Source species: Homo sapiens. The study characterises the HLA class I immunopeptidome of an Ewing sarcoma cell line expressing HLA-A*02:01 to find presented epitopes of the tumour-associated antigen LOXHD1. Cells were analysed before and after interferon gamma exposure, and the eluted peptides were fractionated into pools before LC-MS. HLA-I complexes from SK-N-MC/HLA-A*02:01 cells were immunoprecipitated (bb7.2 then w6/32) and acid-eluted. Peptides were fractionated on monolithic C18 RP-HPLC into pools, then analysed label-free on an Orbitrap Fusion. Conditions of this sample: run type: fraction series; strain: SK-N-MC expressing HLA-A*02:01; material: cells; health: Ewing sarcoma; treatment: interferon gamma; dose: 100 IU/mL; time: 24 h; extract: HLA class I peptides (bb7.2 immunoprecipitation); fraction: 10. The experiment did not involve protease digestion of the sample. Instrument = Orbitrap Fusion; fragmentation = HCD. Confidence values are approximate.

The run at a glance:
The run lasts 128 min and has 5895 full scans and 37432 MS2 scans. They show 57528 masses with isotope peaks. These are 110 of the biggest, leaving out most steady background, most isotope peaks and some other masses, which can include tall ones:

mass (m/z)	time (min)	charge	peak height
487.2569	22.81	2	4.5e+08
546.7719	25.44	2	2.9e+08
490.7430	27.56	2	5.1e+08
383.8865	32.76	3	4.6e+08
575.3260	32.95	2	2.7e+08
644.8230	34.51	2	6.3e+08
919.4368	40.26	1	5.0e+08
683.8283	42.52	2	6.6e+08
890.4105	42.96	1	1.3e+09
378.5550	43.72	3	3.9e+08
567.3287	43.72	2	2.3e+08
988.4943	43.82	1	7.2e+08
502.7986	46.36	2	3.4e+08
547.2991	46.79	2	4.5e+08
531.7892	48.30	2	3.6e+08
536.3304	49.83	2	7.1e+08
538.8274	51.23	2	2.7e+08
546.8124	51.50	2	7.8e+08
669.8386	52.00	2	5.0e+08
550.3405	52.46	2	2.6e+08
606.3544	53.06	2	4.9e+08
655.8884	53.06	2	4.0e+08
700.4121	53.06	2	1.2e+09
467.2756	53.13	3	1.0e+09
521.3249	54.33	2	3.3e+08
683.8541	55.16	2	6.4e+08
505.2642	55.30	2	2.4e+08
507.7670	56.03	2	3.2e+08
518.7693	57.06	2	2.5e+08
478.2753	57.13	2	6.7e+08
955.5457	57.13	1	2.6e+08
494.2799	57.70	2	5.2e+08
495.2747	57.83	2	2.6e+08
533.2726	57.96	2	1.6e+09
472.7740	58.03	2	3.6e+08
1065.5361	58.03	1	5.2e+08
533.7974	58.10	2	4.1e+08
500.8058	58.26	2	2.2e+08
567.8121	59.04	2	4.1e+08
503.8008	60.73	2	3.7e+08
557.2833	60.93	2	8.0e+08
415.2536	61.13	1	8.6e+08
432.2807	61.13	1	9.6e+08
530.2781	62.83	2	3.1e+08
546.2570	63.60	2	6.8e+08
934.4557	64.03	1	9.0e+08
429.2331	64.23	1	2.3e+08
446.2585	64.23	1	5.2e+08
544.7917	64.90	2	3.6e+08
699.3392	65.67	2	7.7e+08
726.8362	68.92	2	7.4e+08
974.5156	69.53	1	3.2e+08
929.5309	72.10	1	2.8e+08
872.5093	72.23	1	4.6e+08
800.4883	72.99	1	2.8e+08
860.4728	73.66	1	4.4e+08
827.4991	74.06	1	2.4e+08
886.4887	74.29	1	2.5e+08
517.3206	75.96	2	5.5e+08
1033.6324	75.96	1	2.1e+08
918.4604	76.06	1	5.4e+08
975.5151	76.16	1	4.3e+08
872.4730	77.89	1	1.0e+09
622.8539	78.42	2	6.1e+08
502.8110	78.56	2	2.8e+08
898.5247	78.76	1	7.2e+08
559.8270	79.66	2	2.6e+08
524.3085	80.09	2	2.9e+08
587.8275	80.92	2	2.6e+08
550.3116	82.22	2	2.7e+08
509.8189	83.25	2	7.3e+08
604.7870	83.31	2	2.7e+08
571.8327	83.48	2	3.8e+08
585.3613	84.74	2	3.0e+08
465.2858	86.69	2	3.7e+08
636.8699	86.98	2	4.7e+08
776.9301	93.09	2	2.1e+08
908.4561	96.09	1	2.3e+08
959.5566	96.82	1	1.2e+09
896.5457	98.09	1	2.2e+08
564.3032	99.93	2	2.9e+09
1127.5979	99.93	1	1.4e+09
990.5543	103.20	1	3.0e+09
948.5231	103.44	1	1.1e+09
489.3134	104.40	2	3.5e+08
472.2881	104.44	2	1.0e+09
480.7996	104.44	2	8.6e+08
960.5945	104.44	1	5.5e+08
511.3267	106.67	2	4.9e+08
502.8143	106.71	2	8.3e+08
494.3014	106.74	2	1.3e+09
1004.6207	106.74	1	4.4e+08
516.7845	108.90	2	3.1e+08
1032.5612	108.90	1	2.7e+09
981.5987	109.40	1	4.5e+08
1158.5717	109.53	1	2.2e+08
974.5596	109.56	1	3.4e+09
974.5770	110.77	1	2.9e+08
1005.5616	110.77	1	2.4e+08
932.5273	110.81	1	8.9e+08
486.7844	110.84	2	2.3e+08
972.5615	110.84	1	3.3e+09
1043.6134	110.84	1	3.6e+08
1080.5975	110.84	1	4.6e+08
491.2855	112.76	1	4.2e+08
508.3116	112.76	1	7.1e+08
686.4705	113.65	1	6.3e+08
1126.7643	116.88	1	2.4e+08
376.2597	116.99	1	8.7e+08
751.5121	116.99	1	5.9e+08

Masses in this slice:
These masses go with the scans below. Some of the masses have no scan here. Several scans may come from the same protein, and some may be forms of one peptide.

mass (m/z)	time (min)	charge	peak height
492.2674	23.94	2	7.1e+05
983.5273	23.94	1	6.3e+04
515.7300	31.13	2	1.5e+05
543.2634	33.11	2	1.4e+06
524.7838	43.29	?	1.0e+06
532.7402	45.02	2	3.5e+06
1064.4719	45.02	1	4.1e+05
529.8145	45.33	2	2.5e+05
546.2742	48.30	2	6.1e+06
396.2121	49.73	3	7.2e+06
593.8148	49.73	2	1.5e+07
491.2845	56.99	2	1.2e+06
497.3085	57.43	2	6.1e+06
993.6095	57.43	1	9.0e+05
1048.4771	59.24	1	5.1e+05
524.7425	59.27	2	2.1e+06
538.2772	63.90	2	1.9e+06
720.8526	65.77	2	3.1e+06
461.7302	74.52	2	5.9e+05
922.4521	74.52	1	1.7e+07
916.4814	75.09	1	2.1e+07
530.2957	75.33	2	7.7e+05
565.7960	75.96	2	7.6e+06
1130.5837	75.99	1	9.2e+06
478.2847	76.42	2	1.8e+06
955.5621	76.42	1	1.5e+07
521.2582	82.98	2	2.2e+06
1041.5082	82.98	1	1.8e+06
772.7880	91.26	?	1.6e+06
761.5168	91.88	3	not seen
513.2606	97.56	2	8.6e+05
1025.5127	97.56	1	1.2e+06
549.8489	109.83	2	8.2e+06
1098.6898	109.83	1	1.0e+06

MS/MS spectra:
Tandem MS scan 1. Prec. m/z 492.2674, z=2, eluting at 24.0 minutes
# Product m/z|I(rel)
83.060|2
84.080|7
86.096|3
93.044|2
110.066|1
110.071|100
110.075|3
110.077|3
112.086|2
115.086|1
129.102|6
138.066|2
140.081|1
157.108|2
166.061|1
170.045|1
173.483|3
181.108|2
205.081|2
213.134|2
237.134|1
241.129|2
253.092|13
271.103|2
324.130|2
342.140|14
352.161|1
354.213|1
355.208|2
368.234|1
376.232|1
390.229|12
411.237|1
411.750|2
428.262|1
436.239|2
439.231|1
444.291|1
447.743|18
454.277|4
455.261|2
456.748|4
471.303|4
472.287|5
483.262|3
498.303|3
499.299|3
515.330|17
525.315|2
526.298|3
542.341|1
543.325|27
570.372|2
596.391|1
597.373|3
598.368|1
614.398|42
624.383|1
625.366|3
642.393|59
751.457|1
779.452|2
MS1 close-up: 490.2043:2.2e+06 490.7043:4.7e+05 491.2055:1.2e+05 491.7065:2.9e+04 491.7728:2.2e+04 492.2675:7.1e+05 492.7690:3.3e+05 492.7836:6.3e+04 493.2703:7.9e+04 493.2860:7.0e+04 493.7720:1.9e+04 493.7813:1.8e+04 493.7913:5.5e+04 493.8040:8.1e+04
Top candidate: RTLTAVHDA
Confidence: 0.99
Close rivals: none in contention
Protein: Small ribosomal subunit protein eS7 (RPS7, P62081)
Peak annotations:
- immonium L/I, 86.096
- immonium H, 110.071
- immonium R-NH3, 112.086
- y2+, 205.081
- int. VH, 237.134
- b2-NH3+, 241.129
- int. HD, 253.092
- y3-H2O+, 324.130
- y3+, 342.140
- int. VHD, 352.161
- b3-NH3+, 354.213
- b7++, 390.229
- b8-NH3++, 439.231
- a4+, 444.291
- b8++, 447.743
- b4-H2O+, 454.277
- b4-NH3+, 455.261
- b4+, 472.287
- prec-H2O++, 483.262
- a5+, 515.330
- b5-H2O+, 525.315
- b5-NH3+, 526.298
- b5+, 543.325
- a6+, 614.398
- b6-H2O+, 624.383
- b6-NH3+, 625.366
- b6+, 642.393
- a7+, 751.457
- b7+, 779.452

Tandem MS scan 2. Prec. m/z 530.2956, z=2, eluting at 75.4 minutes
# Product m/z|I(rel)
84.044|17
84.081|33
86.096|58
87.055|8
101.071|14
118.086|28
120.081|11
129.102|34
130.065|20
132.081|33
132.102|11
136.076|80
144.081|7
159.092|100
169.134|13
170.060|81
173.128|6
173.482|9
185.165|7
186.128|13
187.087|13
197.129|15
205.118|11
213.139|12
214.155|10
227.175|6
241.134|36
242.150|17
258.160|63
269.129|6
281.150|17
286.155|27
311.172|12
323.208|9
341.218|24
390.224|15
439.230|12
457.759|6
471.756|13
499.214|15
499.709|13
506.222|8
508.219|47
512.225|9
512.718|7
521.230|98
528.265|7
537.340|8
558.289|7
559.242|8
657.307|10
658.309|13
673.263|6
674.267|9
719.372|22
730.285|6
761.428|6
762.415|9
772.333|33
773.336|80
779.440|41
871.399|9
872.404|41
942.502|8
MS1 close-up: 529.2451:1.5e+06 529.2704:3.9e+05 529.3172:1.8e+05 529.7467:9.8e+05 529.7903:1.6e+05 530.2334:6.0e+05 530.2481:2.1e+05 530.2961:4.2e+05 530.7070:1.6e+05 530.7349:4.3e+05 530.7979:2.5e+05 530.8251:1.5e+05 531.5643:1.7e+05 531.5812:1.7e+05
Top candidate: QLVPVNQYV
Confidence: 0.99
Close rivals: none in contention
Protein: Membrane-associated guanylate kinase, WW and PDZ domain-containing protein 3 (MAGI3, Q5TCQ9)
Peak annotations:
- immonium Q-NH3, 84.044
- immonium L/I, 86.096
- immonium N, 87.055
- a1+, 101.071
- y1+, 118.086
- immonium Y, 136.076
- a2+, 214.155
- b2+, 242.150
- y2+, 281.150
- int. PVN, 311.172
- b3-H2O+, 323.208
- b3+, 341.218
- int. PVNQ, 439.230
- y4-NH3+, 506.222
- b5+, 537.340
- y6+, 719.372
- b7-H2O+, 761.428
- b7-NH3+, 762.415
- b7+, 779.440
- b8+, 942.502

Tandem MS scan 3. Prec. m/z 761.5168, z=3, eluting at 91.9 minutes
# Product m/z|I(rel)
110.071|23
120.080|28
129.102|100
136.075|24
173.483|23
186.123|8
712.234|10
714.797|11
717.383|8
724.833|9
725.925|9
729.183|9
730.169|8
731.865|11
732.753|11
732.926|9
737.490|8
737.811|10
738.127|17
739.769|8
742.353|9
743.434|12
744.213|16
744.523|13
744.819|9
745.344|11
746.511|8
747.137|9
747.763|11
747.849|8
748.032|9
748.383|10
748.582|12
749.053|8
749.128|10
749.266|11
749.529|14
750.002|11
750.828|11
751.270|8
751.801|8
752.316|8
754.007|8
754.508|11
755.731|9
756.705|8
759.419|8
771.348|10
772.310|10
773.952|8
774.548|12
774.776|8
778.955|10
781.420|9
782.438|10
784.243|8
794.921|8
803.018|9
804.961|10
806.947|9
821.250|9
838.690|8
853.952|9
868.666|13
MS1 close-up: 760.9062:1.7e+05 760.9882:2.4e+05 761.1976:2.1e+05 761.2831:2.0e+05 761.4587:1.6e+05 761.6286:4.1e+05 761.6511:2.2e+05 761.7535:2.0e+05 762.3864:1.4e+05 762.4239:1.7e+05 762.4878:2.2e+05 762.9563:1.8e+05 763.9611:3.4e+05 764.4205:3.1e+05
Top candidate: no peptide assigned

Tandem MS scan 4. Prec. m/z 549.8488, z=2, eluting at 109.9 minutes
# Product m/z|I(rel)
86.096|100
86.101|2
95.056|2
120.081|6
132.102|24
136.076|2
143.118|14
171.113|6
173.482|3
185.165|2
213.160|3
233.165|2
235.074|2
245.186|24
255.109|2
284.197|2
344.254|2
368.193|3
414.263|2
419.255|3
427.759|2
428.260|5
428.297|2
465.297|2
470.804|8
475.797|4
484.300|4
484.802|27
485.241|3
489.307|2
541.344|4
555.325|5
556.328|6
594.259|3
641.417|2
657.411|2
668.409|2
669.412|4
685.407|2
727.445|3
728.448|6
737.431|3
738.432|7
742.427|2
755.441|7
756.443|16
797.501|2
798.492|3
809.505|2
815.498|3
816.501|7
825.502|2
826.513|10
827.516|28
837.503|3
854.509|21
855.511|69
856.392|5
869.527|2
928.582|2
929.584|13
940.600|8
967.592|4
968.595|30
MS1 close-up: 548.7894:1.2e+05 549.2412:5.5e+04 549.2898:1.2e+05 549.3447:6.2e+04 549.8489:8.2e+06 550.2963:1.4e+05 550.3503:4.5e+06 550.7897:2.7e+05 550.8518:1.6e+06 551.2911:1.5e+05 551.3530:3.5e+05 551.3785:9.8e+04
Top candidate: GLLDRLSVLL
Confidence: 0.99
Close rivals: none in contention
Protein: ADP-ribosylation factor-like protein 6 (ARL6, Q9H0F7)
Peak annotations:
- immonium L/I, 86.096
- y1+, 132.102
- a2+, 143.118
- b2+, 171.113
- int. VL-CO, 185.165
- int. VL, 213.160
- y2+, 245.186
- b3+, 284.197
- y3+, 344.254
- b8++, 427.759
- b9++, 484.300
- b5+, 555.325
- b6+, 668.409
- a7+, 727.445
- b7-H2O+, 737.431
- b7+, 755.441
- y7+, 815.498
- a8+, 826.513
- b8+, 854.509
- y8+, 928.582
- b9+, 967.592

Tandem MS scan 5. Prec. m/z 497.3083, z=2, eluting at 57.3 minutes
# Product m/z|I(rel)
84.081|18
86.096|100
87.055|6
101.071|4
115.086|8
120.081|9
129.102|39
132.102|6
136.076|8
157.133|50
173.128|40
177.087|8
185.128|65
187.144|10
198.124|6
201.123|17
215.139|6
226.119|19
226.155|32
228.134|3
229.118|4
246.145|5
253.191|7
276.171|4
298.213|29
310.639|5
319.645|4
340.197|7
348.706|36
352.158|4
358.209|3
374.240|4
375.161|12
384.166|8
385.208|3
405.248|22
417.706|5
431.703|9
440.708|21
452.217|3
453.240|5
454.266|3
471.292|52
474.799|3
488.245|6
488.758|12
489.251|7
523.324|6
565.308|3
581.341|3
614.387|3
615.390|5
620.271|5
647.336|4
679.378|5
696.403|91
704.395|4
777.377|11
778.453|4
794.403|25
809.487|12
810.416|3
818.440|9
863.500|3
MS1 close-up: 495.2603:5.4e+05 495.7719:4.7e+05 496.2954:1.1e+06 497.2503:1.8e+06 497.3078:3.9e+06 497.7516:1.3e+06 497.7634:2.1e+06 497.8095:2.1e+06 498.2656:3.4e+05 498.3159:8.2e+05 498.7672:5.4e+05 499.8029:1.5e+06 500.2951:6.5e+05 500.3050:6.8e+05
Top candidate: ALLPQPKNL
Confidence: 0.99
Close rivals: none in contention
Protein: Proline-rich protein PRCC (PRCC, Q92733)
Peak annotations:
- immonium K-NH3, 84.081
- immonium L/I, 86.096
- immonium N, 87.055
- immonium Q, 101.071
- y1+, 132.102
- a2+, 157.133
- b2+, 185.128
- int. PQ-CO, 198.124
- int. PQ, 226.119
- int. PK, 226.155
- y2-H2O+, 228.134
- y2-NH3+, 229.118
- y2+, 246.145
- b3+, 298.213
- int. PKN, 340.197
- y6++, 348.706
- y3+, 374.240
- y7++, 405.248
- y4-NH3+, 454.266
- y4+, 471.292
- b5+, 523.324
- int. PQPKN, 565.308
- y6-NH3+, 679.378
- y6+, 696.403
- y7+, 809.487
Probably co-isolated: SLFKDLNSA [z=2] - y2+ 177.087, b2+ 201.123, y6+ 647.336, b6+ 704.395, y7+ 794.403, b7+ 818.440

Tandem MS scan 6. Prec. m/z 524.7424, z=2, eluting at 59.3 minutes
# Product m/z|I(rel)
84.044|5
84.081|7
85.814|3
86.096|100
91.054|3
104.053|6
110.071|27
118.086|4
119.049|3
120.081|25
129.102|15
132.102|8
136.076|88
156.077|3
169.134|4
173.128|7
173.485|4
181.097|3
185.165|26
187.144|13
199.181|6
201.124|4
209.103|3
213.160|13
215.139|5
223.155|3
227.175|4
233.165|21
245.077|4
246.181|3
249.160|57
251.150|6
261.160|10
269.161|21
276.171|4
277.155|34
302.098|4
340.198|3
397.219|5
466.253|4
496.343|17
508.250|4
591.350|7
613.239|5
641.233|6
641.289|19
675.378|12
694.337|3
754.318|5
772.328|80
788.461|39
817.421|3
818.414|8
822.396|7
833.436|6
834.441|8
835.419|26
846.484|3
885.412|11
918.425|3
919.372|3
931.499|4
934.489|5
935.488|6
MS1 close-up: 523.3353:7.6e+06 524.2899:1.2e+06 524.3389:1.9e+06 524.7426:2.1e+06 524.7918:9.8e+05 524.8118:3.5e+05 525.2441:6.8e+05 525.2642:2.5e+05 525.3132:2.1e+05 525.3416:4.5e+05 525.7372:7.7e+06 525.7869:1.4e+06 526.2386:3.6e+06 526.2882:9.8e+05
Top candidate: YLMDEGAHL
Confidence: 0.99
Close rivals: none in contention
Protein: UDP-glucose 6-dehydrogenase (UGDH, O60701)
Peak annotations:
- immonium E-H2O, 84.044
- immonium L/I, 86.096
- immonium M, 104.053
- immonium H, 110.071
- y1+, 132.102
- immonium Y, 136.076
- int. AH, 209.103
- int. DE, 245.077
- a2+, 249.160
- y2-H2O+, 251.150
- y2+, 269.161
- b2+, 277.155
- int. DEG, 302.098
- y3+, 340.198
- y4+, 397.219
- y5-H2O+, 508.250
- y6+, 641.289
- y7-H2O+, 754.318
- y7+, 772.328
- y8+, 885.412

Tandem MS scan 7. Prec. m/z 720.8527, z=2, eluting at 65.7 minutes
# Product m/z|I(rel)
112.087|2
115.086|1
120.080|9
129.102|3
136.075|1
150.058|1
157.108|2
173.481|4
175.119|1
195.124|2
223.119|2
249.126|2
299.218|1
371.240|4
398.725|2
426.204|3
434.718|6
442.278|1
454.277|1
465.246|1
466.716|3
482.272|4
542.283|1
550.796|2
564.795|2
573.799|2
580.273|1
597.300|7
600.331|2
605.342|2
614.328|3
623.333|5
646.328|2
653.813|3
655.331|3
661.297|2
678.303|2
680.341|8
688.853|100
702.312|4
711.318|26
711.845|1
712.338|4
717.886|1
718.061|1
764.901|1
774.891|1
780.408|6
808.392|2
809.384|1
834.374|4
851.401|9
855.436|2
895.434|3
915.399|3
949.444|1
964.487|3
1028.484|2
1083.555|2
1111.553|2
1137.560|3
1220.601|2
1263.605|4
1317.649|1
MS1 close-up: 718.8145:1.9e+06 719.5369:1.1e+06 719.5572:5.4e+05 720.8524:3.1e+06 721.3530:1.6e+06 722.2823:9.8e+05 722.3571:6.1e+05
Top candidate: RM[Oxidation]LEDRDLFVM
Confidence: 0.90
Close rivals: none in contention
Protein: Eukaryotic translation initiation factor 3 subunit A (EIF3A, Q14152)
Peak annotations:
- immonium R-NH3, 112.087
- immonium F, 120.080
- y1+, 150.058
- y2+, 249.126
- b7++, 466.716
- b4-CH4SO+, 482.272
- b5-CH4SO+, 597.300
- b10++, 646.328
- b5+, 661.297
- prec-CH4SO++, 688.853
- prec-H2O++, 711.845
- prec-NH3++, 712.338
- y6+, 780.408
- y7+, 895.434
- b7-NH3+, 915.399
- b8-NH3+, 1028.484
- y9+, 1137.560
- y10-CH4SO+, 1220.601

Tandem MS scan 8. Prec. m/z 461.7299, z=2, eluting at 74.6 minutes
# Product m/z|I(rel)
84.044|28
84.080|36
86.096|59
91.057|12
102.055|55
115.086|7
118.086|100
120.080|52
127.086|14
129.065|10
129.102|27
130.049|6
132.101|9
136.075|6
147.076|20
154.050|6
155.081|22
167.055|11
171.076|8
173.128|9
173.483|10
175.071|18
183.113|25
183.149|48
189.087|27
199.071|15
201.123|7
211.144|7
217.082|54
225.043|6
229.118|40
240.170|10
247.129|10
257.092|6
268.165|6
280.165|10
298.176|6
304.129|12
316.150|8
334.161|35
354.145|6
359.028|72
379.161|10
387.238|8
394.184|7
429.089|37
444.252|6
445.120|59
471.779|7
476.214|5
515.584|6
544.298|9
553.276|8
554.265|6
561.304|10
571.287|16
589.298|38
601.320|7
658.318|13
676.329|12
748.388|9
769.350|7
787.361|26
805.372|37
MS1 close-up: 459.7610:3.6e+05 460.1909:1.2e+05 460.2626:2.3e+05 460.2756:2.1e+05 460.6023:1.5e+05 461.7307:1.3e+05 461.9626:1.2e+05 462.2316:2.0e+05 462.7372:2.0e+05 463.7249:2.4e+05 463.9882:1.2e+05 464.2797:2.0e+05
Top candidate: SSFGPISEV
Confidence: 0.99
Close rivals: none in contention
Protein: RNA-binding protein 3 (RBM3, P98179)
Peak annotations:
- immonium E-H2O, 84.044
- immonium L/I, 86.096
- immonium E, 102.055
- y1+, 118.086
- immonium F, 120.080
- int. GP-CO, 127.086
- a2+, 147.076
- int. GP, 155.081
- int. IS-CO, 173.128
- b2+, 175.071
- int. IS-H2O, 183.113
- int. PI-CO, 183.149
- int. SE-CO, 189.087
- int. SE-H2O, 199.071
- int. IS, 201.123
- int. PI, 211.144
- int. SE, 217.082
- y2-H2O+, 229.118
- y2+, 247.129
- int. GPI, 268.165
- int. PIS-H2O, 280.165
- int. PIS, 298.176
- b3-H2O+, 304.129
- y3-H2O+, 316.150
- y3+, 334.161
- b4+, 379.161
- b5+, 476.214
- y5+, 544.298
- a6+, 561.304
- b6-H2O+, 571.287
- b6+, 589.298
- y6+, 601.320
- b7-H2O+, 658.318
- b7+, 676.329
- y7+, 748.388
- b8-H2O+, 787.361
- b8+, 805.372

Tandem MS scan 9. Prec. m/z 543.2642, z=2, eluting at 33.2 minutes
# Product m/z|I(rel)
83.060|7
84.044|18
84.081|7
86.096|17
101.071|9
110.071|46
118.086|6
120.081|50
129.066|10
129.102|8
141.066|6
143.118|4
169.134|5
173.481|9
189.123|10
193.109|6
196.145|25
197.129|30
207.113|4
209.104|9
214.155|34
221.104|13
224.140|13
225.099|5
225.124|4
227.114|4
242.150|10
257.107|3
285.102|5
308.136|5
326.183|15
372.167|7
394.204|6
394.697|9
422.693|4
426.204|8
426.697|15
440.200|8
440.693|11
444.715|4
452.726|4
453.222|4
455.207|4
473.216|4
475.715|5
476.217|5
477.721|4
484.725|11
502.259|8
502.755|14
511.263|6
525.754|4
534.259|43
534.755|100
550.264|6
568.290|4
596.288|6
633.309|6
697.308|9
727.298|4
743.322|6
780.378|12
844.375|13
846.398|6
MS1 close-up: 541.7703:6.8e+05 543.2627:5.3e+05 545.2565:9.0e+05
Top candidate: QLFSHM[Oxidation]HAV
Confidence: 0.99
Close rivals: none in contention
Protein: Nicastrin (NCSTN, Q92542)
Peak annotations:
- immonium Q-NH3, 84.044
- immonium L/I, 86.096
- a1+, 101.071
- immonium H, 110.071
- y1+, 118.086
- immonium F, 120.081
- y2+, 189.123
- int. HA, 209.104
- a2+, 214.155
- b2-H2O+, 224.140
- int. SH, 225.099
- b2-NH3+, 225.124
- b2+, 242.150
- int. HM[Oxidation]-CO, 257.107
- int. HM[Oxidation], 285.102
- y3+, 326.183
- int. FSH, 372.167
- y7++, 422.693
- b7-H2O++, 440.200
- b7-NH3++, 440.693
- y4-H2O+, 455.207
- y4+, 473.216
- b8-H2O++, 475.715
- b8-H2O++ isotope, 476.217
- b8++, 484.725
- prec-CH4SO++, 511.263
- prec-H2O++, 534.259
- prec-NH3++, 534.755
- b5-NH3+, 596.288
- y6-CH4SO+, 633.309
- y6+, 697.308
- b6-NH3+, 743.322
- y7-CH4SO+, 780.378
- y7+, 844.375

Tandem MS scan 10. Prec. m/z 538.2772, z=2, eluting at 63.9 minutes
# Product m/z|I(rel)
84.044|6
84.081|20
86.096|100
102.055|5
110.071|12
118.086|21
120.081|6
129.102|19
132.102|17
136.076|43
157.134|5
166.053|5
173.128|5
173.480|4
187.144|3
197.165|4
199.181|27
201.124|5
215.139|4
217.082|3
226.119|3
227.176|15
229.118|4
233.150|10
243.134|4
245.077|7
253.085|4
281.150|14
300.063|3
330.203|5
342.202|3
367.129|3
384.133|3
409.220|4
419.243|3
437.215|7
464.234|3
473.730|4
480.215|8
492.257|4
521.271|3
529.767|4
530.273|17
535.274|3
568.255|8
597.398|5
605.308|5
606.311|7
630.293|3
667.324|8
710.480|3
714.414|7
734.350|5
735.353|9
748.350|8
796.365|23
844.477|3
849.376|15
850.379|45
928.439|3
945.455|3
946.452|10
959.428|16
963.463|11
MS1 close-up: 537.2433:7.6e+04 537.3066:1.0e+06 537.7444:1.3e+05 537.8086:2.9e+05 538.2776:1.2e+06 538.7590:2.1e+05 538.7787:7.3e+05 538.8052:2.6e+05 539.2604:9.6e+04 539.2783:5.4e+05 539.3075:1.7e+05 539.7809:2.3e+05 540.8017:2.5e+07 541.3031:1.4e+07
Top candidate: ILDEADRML
Confidence: 0.75
Close rivals: IIDEADRMI (confidence 0.20)
Protein: Probable ATP-dependent RNA helicase DDX27 (DDX27, Q96GQ7) (or a close relative)
Peak annotations, taking the likeliest candidate:
- immonium E-H2O, 84.044
- immonium L/I, 86.096
- immonium E, 102.055
- y1+, 132.102
- a2+, 199.181
- b2+, 227.176
- b3+, 342.202
- y3+, 419.243
- prec-NH3++, 529.767
- y5+, 605.308
- y6+, 734.350
- y7+, 849.376
Probably co-isolated: ALDHMVEYV [z=2] - y1+ 118.086, y2+ 281.150, b4+ 437.215, b5+ 568.255, b6+ 667.324, b7+ 796.365, b8+ 959.428

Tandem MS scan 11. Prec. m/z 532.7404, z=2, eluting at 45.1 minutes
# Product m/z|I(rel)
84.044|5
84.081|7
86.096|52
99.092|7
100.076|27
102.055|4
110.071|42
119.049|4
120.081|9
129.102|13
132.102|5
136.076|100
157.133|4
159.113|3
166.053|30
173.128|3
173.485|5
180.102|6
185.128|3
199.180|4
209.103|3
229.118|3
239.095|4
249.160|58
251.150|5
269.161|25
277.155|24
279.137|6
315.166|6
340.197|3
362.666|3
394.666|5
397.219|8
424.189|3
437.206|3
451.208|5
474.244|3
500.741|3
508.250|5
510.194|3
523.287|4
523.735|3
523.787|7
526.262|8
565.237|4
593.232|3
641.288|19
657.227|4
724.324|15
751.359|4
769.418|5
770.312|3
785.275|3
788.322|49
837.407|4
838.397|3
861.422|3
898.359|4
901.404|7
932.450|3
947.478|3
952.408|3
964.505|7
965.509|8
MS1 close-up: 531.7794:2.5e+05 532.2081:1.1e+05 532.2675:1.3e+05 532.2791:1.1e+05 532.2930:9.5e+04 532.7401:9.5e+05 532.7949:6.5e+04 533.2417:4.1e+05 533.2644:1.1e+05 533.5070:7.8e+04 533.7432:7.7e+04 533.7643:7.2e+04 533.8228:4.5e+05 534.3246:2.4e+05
Against scan 6, the neutral mass is about 16.00 Da heavier. Shared peaks include scan 6's b2+, y1+, y2+, y3+, y4+ and y6+. Shifted by that mass: scan 6's y7+ to 788.322, y8+ to 901.404.
Top candidate: YLM[Oxidation]DEGAHL
Confidence: 0.99
Close rivals: none in contention
Protein: UDP-glucose 6-dehydrogenase (UGDH, O60701)
Peak annotations:
- immonium E-H2O, 84.044
- immonium L/I, 86.096
- immonium E, 102.055
- immonium H, 110.071
- y1+, 132.102
- immonium Y, 136.076
- int. AH, 209.103
- a2+, 249.160
- y2-H2O+, 251.150
- y2+, 269.161
- b2+, 277.155
- y3+, 340.197
- y7-CH4SO++, 362.666
- y7++, 394.666
- y4+, 397.219
- b3+, 424.189
- y8++, 451.208
- prec-CH4SO++, 500.741
- y5-H2O+, 508.250
- prec-H2O++, 523.735
- y5+, 526.262
- y6+, 641.288
- y7-CH4SO+, 724.324
- y7-H2O+, 770.312
- y7+, 788.322
- y8-CH4SO+, 837.407
- y8+, 901.404

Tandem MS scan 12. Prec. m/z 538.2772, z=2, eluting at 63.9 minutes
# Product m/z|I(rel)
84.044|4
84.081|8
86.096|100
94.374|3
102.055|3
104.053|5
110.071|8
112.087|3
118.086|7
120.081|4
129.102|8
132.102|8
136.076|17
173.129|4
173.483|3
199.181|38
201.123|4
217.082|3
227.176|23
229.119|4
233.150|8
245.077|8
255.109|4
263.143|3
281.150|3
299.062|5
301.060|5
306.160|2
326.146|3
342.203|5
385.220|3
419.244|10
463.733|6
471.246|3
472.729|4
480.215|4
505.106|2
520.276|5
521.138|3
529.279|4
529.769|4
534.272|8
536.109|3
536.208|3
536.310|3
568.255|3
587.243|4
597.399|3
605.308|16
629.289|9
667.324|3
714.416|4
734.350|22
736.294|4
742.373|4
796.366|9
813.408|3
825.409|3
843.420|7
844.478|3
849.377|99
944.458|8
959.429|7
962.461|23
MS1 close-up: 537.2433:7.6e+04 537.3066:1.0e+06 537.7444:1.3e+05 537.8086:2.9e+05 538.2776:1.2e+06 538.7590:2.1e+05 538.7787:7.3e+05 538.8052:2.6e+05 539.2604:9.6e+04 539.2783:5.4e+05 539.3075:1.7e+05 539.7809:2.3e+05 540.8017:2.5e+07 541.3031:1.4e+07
Top candidate: ILDEADRML
Confidence: 0.75
Close rivals: IIDEADRMI (confidence 0.20)
Protein: Probable ATP-dependent RNA helicase DDX27 (DDX27, Q96GQ7) (or a close relative)
Peak annotations, taking the likeliest candidate:
- immonium E-H2O, 84.044
- immonium L/I, 86.096
- immonium E, 102.055
- immonium M, 104.053
- immonium R-NH3, 112.087
- y1+, 132.102
- a2+, 199.181
- int. LD-CO, 201.123
- int. DE-CO, 217.082
- b2+, 227.176
- int. LD, 229.119
- int. DE, 245.077
- y2+, 263.143
- b3+, 342.203
- y3+, 419.244
- b4+, 471.246
- b8++, 472.729
- y4+, 534.272
- y5+, 605.308
- y6+, 734.350
- b7+, 813.408
- y7+, 849.377
- b8+, 944.458
- y8+, 962.461
Probably co-isolated: ALDHMVEYV [z=2] - y1+ 118.086, y2+ 281.150, b5+ 568.255, b6+ 667.324, b7+ 796.366, b8+ 959.429

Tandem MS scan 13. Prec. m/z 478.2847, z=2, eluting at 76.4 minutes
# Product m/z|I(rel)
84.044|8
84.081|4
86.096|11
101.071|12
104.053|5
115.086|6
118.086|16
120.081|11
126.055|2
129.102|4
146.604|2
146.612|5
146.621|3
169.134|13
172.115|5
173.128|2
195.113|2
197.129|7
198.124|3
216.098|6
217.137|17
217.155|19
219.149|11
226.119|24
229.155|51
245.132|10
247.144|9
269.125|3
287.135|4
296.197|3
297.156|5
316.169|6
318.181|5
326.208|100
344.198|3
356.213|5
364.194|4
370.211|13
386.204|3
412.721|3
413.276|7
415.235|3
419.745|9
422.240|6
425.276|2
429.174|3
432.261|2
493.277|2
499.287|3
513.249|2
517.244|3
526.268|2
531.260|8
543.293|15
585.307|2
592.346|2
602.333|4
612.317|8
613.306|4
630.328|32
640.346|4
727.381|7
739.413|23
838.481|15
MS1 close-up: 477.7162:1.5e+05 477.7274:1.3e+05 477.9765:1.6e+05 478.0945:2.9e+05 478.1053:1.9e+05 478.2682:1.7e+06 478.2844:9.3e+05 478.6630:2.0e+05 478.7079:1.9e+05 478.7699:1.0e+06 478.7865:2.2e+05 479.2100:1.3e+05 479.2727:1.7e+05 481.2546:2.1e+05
Top candidate: FVAPQPVVV
Confidence: 0.99
Close rivals: none in contention
Protein: Host cell factor 1 (HCFC1, P51610)
Peak annotations:
- immonium Q-NH3, 84.044
- immonium Q, 101.071
- y1+, 118.086
- immonium F, 120.081
- y2+, 217.155
- a2+, 219.149
- b2+, 247.144
- int. PVV, 296.197
- int. APQ, 297.156
- b3+, 318.181
- y4+, 413.276
- b4+, 415.235
- int. PQPV, 422.240
- b5-NH3+, 526.268
- b5+, 543.293
- b6+, 640.346
- b7+, 739.413
- b8+, 838.481

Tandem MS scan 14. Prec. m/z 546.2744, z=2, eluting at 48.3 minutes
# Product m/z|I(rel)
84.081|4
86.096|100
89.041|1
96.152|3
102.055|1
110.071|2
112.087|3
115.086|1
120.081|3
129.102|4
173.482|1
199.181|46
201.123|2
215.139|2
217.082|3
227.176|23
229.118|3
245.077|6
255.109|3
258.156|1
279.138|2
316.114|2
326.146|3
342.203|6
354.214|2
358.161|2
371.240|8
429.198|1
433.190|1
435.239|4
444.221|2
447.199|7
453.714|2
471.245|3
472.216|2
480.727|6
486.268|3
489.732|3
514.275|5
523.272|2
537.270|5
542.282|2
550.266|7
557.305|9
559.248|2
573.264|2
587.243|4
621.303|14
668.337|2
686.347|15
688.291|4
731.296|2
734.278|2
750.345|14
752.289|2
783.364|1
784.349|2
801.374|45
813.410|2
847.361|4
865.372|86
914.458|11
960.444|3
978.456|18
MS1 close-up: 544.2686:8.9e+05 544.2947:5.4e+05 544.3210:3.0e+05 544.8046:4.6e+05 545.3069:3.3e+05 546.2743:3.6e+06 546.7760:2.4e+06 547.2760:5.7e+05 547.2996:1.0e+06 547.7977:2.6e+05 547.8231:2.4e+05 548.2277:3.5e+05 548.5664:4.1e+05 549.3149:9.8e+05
Top candidate: ILDEADRM[Oxidation]L
Confidence: 0.75
Close rivals: IIDEADRM[Oxidation]I (confidence 0.20)
Protein: Probable ATP-dependent RNA helicase DDX27 (DDX27, Q96GQ7) (or a close relative)
Peak annotations, taking the likeliest candidate:
- immonium L/I, 86.096
- immonium E, 102.055
- immonium R-NH3, 112.087
- a2+, 199.181
- int. LD-CO, 201.123
- y2-CH4SO+, 215.139
- int. DE-CO, 217.082
- b2+, 227.176
- int. LD, 229.118
- int. DE, 245.077
- y2+, 279.138
- int. DEA, 316.114
- b3+, 342.203
- int. LDE, 358.161
- y3-CH4SO+, 371.240
- int. LDEA, 429.198
- y7++, 433.190
- y3+, 435.239
- b4+, 471.245
- b8-NH3++, 472.216
- b8++, 480.727
- y4-CH4SO+, 486.268
- y8++, 489.732
- prec-CH4SO++, 514.275
- prec-H2O++, 537.270
- b5+, 542.282
- y4+, 550.266
- y5-CH4SO+, 557.305
- y5+, 621.303
- y6-CH4SO+, 686.347
- y6+, 750.345
- y7-CH4SO+, 801.374
- b7+, 813.410
- y7-H2O+, 847.361
- y7+, 865.372
- y8-CH4SO+, 914.458
- b8+, 960.444
- y8+, 978.456

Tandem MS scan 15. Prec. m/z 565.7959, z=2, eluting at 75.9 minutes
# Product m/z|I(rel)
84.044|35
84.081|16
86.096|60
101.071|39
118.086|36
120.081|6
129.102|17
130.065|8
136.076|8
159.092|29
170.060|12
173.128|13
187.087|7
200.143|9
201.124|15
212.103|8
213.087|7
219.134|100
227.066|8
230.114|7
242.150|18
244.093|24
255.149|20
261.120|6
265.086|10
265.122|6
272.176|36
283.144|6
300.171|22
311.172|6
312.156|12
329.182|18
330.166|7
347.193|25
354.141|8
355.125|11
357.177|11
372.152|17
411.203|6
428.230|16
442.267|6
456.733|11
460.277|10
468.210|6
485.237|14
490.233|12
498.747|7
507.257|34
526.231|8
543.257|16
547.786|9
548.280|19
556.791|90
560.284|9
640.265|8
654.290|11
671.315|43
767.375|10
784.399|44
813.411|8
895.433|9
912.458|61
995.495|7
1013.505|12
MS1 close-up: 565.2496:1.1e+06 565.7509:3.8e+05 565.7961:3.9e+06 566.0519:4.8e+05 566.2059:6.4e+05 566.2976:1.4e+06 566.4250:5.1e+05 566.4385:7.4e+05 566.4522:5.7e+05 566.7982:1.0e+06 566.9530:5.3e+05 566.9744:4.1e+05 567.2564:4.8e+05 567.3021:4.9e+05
Top candidate: WLQDQIQTV
Confidence: 0.99
Close rivals: none in contention
Protein: ADP-ribosylation factor-like protein 6 (ARL6, Q9H0F7)
Peak annotations:
- immonium Q-NH3, 84.044
- immonium L/I, 86.096
- immonium Q, 101.071
- y1+, 118.086
- immonium W, 159.092
- y2-H2O+, 201.124
- int. QT-H2O, 212.103
- y2+, 219.134
- int. QT, 230.114
- int. LQ, 242.150
- int. QD, 244.093
- a2+, 272.176
- b2+, 300.171
- y3-H2O+, 329.182
- y3-NH3+, 330.166
- y3+, 347.193
- int. LQD, 357.177
- int. QDQ, 372.152
- b3-NH3+, 411.203
- b3+, 428.230
- y4-H2O+, 442.267
- y4+, 460.277
- int. LQDQ, 485.237
- b4-NH3+, 526.231
- b4+, 543.257
- prec-H2O++, 556.791
- b5-NH3+, 654.290
- b5+, 671.315
- b6-NH3+, 767.375
- b6+, 784.399
- y7-H2O+, 813.411
- b7-NH3+, 895.433
- b7+, 912.458
- b8-H2O+, 995.495
- b8+, 1013.505

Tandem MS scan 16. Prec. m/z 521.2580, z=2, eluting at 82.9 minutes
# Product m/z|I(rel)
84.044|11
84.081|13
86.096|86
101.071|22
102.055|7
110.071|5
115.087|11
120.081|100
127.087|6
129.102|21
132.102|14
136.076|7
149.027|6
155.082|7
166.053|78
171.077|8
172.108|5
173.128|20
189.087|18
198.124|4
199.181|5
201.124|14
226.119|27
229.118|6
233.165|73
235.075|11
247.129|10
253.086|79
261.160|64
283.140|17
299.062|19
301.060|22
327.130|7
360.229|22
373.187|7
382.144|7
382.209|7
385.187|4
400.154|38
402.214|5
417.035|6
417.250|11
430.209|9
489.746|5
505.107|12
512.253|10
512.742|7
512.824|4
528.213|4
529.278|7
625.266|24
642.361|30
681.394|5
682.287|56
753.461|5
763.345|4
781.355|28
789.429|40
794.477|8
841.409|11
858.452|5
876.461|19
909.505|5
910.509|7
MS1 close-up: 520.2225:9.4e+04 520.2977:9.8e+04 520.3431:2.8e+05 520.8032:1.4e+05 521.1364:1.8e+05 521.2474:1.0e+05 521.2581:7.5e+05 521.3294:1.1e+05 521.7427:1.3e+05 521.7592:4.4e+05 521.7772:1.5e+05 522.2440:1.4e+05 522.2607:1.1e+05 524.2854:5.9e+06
Top candidate: FLVGPQFSM[Oxidation]
Confidence: 0.99
Close rivals: none in contention
Protein: Lysophospholipid acyltransferase 5 (LPCAT3, Q6P1A2)
Peak annotations:
- immonium Q-NH3, 84.044
- immonium L/I, 86.096
- immonium Q, 101.071
- y1-CH4SO+, 102.055
- immonium F, 120.081
- int. GP-CO, 127.087
- int. GP, 155.082
- y1+, 166.053
- y2-CH4SO+, 189.087
- int. PQ-CO, 198.124
- int. PQ, 226.119
- a2+, 233.165
- y2-H2O+, 235.075
- y2+, 253.086
- b2+, 261.160
- int. GPQ, 283.140
- b3+, 360.229
- int. PQF, 373.187
- y3-H2O+, 382.144
- int. VGPQ, 382.209
- y3+, 400.154
- b4+, 417.250
- int. GPQF, 430.209
- prec-H2O++, 512.253
- prec-NH3++, 512.742
- y4+, 528.213
- y5+, 625.266
- b6+, 642.361
- y6+, 682.287
- y7-H2O+, 763.345
- y7+, 781.355
- b7+, 789.429
- b8-H2O+, 858.452
- b8+, 876.461

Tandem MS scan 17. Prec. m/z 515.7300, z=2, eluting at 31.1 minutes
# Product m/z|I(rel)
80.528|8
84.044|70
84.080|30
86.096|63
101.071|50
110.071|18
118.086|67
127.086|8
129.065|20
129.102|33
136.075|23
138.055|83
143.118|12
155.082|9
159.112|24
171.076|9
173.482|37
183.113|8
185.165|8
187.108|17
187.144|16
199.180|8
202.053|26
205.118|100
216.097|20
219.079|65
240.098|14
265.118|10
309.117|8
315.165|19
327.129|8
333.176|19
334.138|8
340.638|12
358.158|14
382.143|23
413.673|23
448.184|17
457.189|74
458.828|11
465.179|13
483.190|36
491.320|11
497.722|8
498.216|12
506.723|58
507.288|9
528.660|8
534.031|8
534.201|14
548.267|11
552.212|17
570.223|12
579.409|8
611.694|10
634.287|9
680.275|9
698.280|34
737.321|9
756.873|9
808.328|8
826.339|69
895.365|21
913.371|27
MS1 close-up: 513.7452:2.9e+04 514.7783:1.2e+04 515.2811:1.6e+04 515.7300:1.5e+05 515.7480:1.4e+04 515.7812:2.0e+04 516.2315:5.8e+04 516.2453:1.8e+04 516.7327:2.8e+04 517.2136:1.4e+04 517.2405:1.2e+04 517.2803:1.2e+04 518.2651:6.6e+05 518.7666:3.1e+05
Top candidate: AM[Oxidation]YTSQQSV
Confidence: 0.99
Close rivals: none in contention
Protein: Tetratricopeptide repeat protein 28 (TTC28, Q96AY4)
Peak annotations:
- immonium Q-NH3, 84.044
- immonium Q, 101.071
- y1+, 118.086
- immonium Y, 136.075
- b2-CH4SO+, 155.082
- y2-H2O+, 187.108
- y2+, 205.118
- int. SQ, 216.097
- b2+, 219.079
- int. YT, 265.118
- y3-H2O+, 315.165
- y3+, 333.176
- b3+, 382.143
- b4-H2O+, 465.179
- b4+, 483.190
- prec-H2O++, 506.723
- y5+, 548.267
- b5-H2O+, 552.212
- b5+, 570.223
- b6-CH4SO+, 634.287
- b6-H2O+, 680.275
- b6+, 698.280
- b7-H2O+, 808.328
- b7+, 826.339
- b8-H2O+, 895.365
- b8+, 913.371

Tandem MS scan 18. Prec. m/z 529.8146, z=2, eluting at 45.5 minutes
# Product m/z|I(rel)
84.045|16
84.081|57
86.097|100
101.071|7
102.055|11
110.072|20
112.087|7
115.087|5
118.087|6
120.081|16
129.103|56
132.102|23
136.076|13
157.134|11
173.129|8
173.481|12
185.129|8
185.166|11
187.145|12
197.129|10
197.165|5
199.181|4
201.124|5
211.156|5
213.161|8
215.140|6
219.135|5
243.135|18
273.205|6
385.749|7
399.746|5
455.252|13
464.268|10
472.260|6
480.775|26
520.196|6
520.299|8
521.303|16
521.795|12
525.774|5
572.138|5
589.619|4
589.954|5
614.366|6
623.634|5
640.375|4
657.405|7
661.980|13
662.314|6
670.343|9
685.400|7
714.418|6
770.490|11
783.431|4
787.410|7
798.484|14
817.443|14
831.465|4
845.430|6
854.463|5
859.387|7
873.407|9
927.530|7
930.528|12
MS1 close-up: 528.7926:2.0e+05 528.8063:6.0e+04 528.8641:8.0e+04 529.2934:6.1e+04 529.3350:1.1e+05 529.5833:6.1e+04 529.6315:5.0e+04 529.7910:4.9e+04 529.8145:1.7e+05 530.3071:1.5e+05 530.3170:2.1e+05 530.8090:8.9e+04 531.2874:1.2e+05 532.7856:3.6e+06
Top candidate: KLTRDAIEL
Confidence: 0.99
Close rivals: none in contention
Protein: Protein farnesyltransferase/geranylgeranyltransferase type-1 subunit alpha (FNTA, P49354)
Peak annotations:
- immonium E-H2O, 84.045
- immonium K-NH3, 84.081
- immonium L/I, 86.097
- immonium E, 102.055
- immonium R-NH3, 112.087
- y1+, 132.102
- y2-H2O+, 243.135
- b7++, 399.746
- b8++, 464.268
- prec-NH3++, 521.303
- b5+, 614.366
- a6+, 657.405
- b6+, 685.400
- a7+, 770.490
- b7+, 798.484
- y7+, 817.443
- b8+, 927.530
- y8+, 930.528

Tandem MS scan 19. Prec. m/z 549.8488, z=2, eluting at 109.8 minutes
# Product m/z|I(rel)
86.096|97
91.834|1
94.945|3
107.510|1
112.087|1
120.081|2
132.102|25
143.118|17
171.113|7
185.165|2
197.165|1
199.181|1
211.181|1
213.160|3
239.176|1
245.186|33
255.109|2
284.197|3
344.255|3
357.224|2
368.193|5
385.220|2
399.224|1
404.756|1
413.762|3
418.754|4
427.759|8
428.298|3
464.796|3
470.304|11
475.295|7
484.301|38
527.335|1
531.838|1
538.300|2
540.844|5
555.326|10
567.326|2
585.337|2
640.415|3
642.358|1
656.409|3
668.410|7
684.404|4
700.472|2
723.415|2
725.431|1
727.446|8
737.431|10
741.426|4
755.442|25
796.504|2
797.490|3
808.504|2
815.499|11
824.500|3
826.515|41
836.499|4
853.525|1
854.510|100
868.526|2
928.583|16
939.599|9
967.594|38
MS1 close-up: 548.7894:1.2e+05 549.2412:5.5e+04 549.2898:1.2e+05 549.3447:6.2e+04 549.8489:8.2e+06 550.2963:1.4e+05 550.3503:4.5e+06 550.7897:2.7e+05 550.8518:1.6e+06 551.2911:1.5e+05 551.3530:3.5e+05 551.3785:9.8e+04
The same precursor as scan 4 and at about the same time. The peaks in common include that scan's b8++, b9+, b9++, y1+, y2+, y3+, y7+ and y8+.
Top candidate: GLLDRLSVLL
Confidence: 0.99
Close rivals: none in contention
Protein: ADP-ribosylation factor-like protein 6 (ARL6, Q9H0F7)
Peak annotations:
- immonium L/I, 86.096
- immonium R-NH3, 112.087
- y1+, 132.102
- a2+, 143.118
- b2+, 171.113
- int. VL-CO, 185.165
- int. VL, 213.160
- y2+, 245.186
- b3+, 284.197
- y3+, 344.255
- int. RLS, 357.224
- int. LDR, 385.220
- b4+, 399.224
- b8-H2O++, 418.754
- b8++, 427.759
- y8++, 464.796
- b9-H2O++, 475.295
- b9++, 484.301
- b5-NH3+, 538.300
- prec-H2O++, 540.844
- b5+, 555.326
- a6+, 640.415
- b6+, 668.410
- y6+, 700.472
- a7+, 727.446
- b7-H2O+, 737.431
- b7+, 755.442
- y7-H2O+, 797.490
- y7+, 815.499
- a8+, 826.515
- b8-H2O+, 836.499
- b8+, 854.510
- y8+, 928.583
- a9+, 939.599
- b9+, 967.594

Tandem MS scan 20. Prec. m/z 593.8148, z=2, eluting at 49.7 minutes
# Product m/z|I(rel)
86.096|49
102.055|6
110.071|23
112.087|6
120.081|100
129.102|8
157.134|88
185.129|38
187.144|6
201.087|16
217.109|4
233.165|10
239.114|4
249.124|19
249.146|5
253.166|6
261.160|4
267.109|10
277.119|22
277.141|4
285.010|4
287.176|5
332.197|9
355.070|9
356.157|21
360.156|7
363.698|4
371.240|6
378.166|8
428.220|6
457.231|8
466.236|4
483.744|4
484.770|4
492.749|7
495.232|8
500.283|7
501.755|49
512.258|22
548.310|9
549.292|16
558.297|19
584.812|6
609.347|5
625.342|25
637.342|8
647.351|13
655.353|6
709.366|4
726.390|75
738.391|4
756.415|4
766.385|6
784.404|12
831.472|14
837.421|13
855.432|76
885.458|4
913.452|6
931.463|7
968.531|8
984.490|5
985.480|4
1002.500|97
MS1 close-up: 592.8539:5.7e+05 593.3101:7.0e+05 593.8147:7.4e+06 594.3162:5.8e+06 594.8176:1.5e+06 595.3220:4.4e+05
Top candidate: ALFETIRHEA
Confidence: 0.99
Close rivals: none in contention
Protein: Tetratricopeptide repeat protein 28 (TTC28, Q96AY4)
Peak annotations:
- immonium L/I, 86.096
- immonium E, 102.055
- immonium H, 110.071
- immonium R-NH3, 112.087
- immonium F, 120.081
- a2+, 157.134
- b2+, 185.129
- y2-H2O+, 201.087
- int. LF-CO, 233.165
- int. HE-CO, 239.114
- int. FE-CO, 249.124
- int. LF, 261.160
- int. HE, 267.109
- int. FE, 277.119
- b3+, 332.197
- y3+, 356.157
- int. FET-H2O, 360.156
- y6++, 363.698
- int. TIR, 371.240
- int. FET, 378.166
- y7++, 428.220
- b8++, 484.770
- y8-H2O++, 492.749
- y4-NH3+, 495.232
- int. ETIR, 500.283
- y8++, 501.755
- y4+, 512.258
- b9++, 549.292
- y9++, 558.297
- prec-H2O++, 584.812
- y5+, 625.342
- y6-NH3+, 709.366
- y6+, 726.390
- b7+, 831.472
- y7-H2O+, 837.421
- y7+, 855.432
- b8+, 968.531
- y8-H2O+, 984.490
- y8-NH3+, 985.480
- y8+, 1002.500

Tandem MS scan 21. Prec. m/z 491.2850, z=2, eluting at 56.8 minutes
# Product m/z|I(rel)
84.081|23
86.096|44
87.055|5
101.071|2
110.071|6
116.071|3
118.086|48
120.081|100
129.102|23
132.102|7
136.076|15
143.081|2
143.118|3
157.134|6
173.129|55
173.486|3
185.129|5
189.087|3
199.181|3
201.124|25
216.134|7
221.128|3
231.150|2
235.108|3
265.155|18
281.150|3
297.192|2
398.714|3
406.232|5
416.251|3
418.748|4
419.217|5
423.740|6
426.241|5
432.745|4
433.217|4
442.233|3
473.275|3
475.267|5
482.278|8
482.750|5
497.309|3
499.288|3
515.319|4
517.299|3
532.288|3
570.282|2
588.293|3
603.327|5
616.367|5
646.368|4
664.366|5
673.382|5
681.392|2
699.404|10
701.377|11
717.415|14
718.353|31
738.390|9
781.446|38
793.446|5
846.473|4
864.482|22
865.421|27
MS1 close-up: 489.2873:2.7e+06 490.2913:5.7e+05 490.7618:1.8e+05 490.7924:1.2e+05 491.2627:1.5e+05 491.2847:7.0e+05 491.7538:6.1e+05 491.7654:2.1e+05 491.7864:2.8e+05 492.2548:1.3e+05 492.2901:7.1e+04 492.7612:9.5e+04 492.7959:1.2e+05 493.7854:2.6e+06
Top candidate: SLSKVTTFV
Confidence: 0.99
Close rivals: none in contention
Protein: Synergin gamma (SYNRG, Q9UMZ2)
Peak annotations:
- immonium K-NH3, 84.081
- immonium L/I, 86.096
- y1+, 118.086
- immonium F, 120.081
- a2+, 173.129
- b2+, 201.124
- int. SK, 216.134
- y2+, 265.155
- b4+, 416.251
- b8-H2O++, 423.740
- b8++, 432.745
- prec-H2O++, 482.278
- b5-H2O+, 497.309
- b5+, 515.319
- b6+, 616.367
- b7-H2O+, 699.404
- b7+, 717.415
- y7+, 781.446
- b8-H2O+, 846.473
- b8+, 864.482

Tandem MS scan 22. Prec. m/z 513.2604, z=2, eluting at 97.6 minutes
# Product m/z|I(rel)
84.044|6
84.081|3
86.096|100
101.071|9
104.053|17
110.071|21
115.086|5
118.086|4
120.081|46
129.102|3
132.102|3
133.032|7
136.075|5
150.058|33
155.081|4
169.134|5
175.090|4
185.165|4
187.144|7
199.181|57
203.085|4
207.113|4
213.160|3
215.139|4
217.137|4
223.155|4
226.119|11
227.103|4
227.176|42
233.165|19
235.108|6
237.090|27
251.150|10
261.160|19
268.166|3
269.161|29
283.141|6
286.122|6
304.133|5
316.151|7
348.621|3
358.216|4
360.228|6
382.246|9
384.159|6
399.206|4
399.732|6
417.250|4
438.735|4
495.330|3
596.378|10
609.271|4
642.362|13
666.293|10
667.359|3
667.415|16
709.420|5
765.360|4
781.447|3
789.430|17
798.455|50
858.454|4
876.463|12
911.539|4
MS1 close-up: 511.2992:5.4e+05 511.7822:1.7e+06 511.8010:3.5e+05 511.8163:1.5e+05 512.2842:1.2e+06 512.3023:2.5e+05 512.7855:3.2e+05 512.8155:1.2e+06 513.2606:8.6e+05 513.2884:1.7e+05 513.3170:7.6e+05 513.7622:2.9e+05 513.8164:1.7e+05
Against scan 16, the neutral mass is about 16.00 Da lighter. The peaks in common include that scan's b2+, b3+, b4+, b6+, b7+ and b8+. Moved by the same mass: that scan's y1+ to 150.058, y2+ to 237.090, y3+ to 384.159, y5+ to 609.271, y6+ to 666.293.
Top candidate: FLVGPQFSM
Confidence: 0.99
Close rivals: none in contention
Protein: Lysophospholipid acyltransferase 5 (LPCAT3, Q6P1A2)
Peak annotations:
- immonium Q-NH3, 84.044
- immonium L/I, 86.096
- immonium Q, 101.071
- immonium M, 104.053
- immonium F, 120.081
- y1+, 150.058
- int. GP, 155.081
- int. LV-CO, 185.165
- int. FS-CO, 207.113
- int. LV, 213.160
- int. PQ, 226.119
- a2+, 233.165
- int. FS, 235.108
- y2+, 237.090
- b2+, 261.160
- int. GPQ, 283.141
- b3+, 360.228
- y3+, 384.159
- b4+, 417.250
- y5+, 609.271
- b6+, 642.362
- y6+, 666.293
- y7+, 765.360
- b7+, 789.430
- b8-H2O+, 858.454
- b8+, 876.463
Probably co-isolated: LLMATILHL [z=2] - y1+ 132.102, b2+ 227.176, y2+ 269.161, b3+ 358.216, y3+ 382.246, y4+ 495.330, y5+ 596.378, y6+ 667.415, y7+ 798.455, y8+ 911.539

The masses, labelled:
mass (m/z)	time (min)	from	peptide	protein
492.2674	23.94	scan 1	RTLTAVHDA	RPS7
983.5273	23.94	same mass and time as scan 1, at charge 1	RTLTAVHDA	RPS7
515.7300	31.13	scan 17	AM[Oxidation]YTSQQSV	TTC28
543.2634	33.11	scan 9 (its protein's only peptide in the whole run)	QLFSHM[Oxidation]HAV	NCSTN (rests on one peptide)
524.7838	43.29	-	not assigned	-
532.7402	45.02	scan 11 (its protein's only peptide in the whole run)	YLM[Oxidation]DEGAHL	UGDH (rests on one peptide)
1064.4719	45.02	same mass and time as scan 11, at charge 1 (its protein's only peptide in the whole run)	YLM[Oxidation]DEGAHL	UGDH (rests on one peptide)
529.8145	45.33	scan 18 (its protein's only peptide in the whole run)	KLTRDAIEL	FNTA (rests on one peptide)
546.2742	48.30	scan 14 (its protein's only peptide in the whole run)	ILDEADRM[Oxidation]L (I or L uncertain)	DDX27 (or a close relative) (rests on one peptide)
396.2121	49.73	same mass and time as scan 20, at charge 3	ALFETIRHEA	TTC28
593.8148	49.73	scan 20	ALFETIRHEA	TTC28
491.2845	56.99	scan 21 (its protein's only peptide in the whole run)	SLSKVTTFV	SYNRG (rests on one peptide)
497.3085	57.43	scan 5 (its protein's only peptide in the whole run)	ALLPQPKNL	PRCC (rests on one peptide)
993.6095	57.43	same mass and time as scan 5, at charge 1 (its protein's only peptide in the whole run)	ALLPQPKNL	PRCC (rests on one peptide)
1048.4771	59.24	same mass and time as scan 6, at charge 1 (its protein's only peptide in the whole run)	YLMDEGAHL	UGDH (rests on one peptide)
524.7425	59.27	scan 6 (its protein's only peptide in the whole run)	YLMDEGAHL	UGDH (rests on one peptide)
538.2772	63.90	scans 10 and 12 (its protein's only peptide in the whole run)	ILDEADRML (I or L uncertain)	DDX27 (or a close relative) (rests on one peptide)
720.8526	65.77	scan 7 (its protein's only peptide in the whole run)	RM[Oxidation]LEDRDLFVM	EIF3A (rests on one peptide)
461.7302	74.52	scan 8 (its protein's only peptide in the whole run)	SSFGPISEV	RBM3 (rests on one peptide)
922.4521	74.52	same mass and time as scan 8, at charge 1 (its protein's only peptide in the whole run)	SSFGPISEV	RBM3 (rests on one peptide)
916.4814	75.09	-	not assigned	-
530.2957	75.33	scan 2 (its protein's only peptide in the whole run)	QLVPVNQYV	MAGI3 (rests on one peptide)
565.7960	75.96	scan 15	WLQDQIQTV	ARL6
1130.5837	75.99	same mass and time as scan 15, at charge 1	WLQDQIQTV	ARL6
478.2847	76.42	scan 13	FVAPQPVVV	HCFC1
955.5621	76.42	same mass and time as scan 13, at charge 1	FVAPQPVVV	HCFC1
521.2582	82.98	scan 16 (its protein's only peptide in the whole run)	FLVGPQFSM[Oxidation]	LPCAT3 (rests on one peptide)
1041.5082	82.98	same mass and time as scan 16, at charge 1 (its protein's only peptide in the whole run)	FLVGPQFSM[Oxidation]	LPCAT3 (rests on one peptide)
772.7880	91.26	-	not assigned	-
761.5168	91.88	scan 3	not assigned	-
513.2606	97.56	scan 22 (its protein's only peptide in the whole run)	FLVGPQFSM	LPCAT3 (rests on one peptide)
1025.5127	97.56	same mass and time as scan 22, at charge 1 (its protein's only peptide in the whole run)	FLVGPQFSM	LPCAT3 (rests on one peptide)
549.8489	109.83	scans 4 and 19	GLLDRLSVLL	ARL6
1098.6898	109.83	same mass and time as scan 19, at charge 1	GLLDRLSVLL	ARL6

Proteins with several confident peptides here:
- Scans 4, 15 and 19: 2 peptides of ADP-ribosylation factor-like protein 6 (ARL6, Q9H0F7). These scans cover residues 2-11 and 176-184 of its 186 residues.
- Scans 17 and 20: 2 peptides of Tetratricopeptide repeat protein 28 (TTC28, Q96AY4). These scans cover residues 1145-1154 and 1763-1771 of its 2481 residues.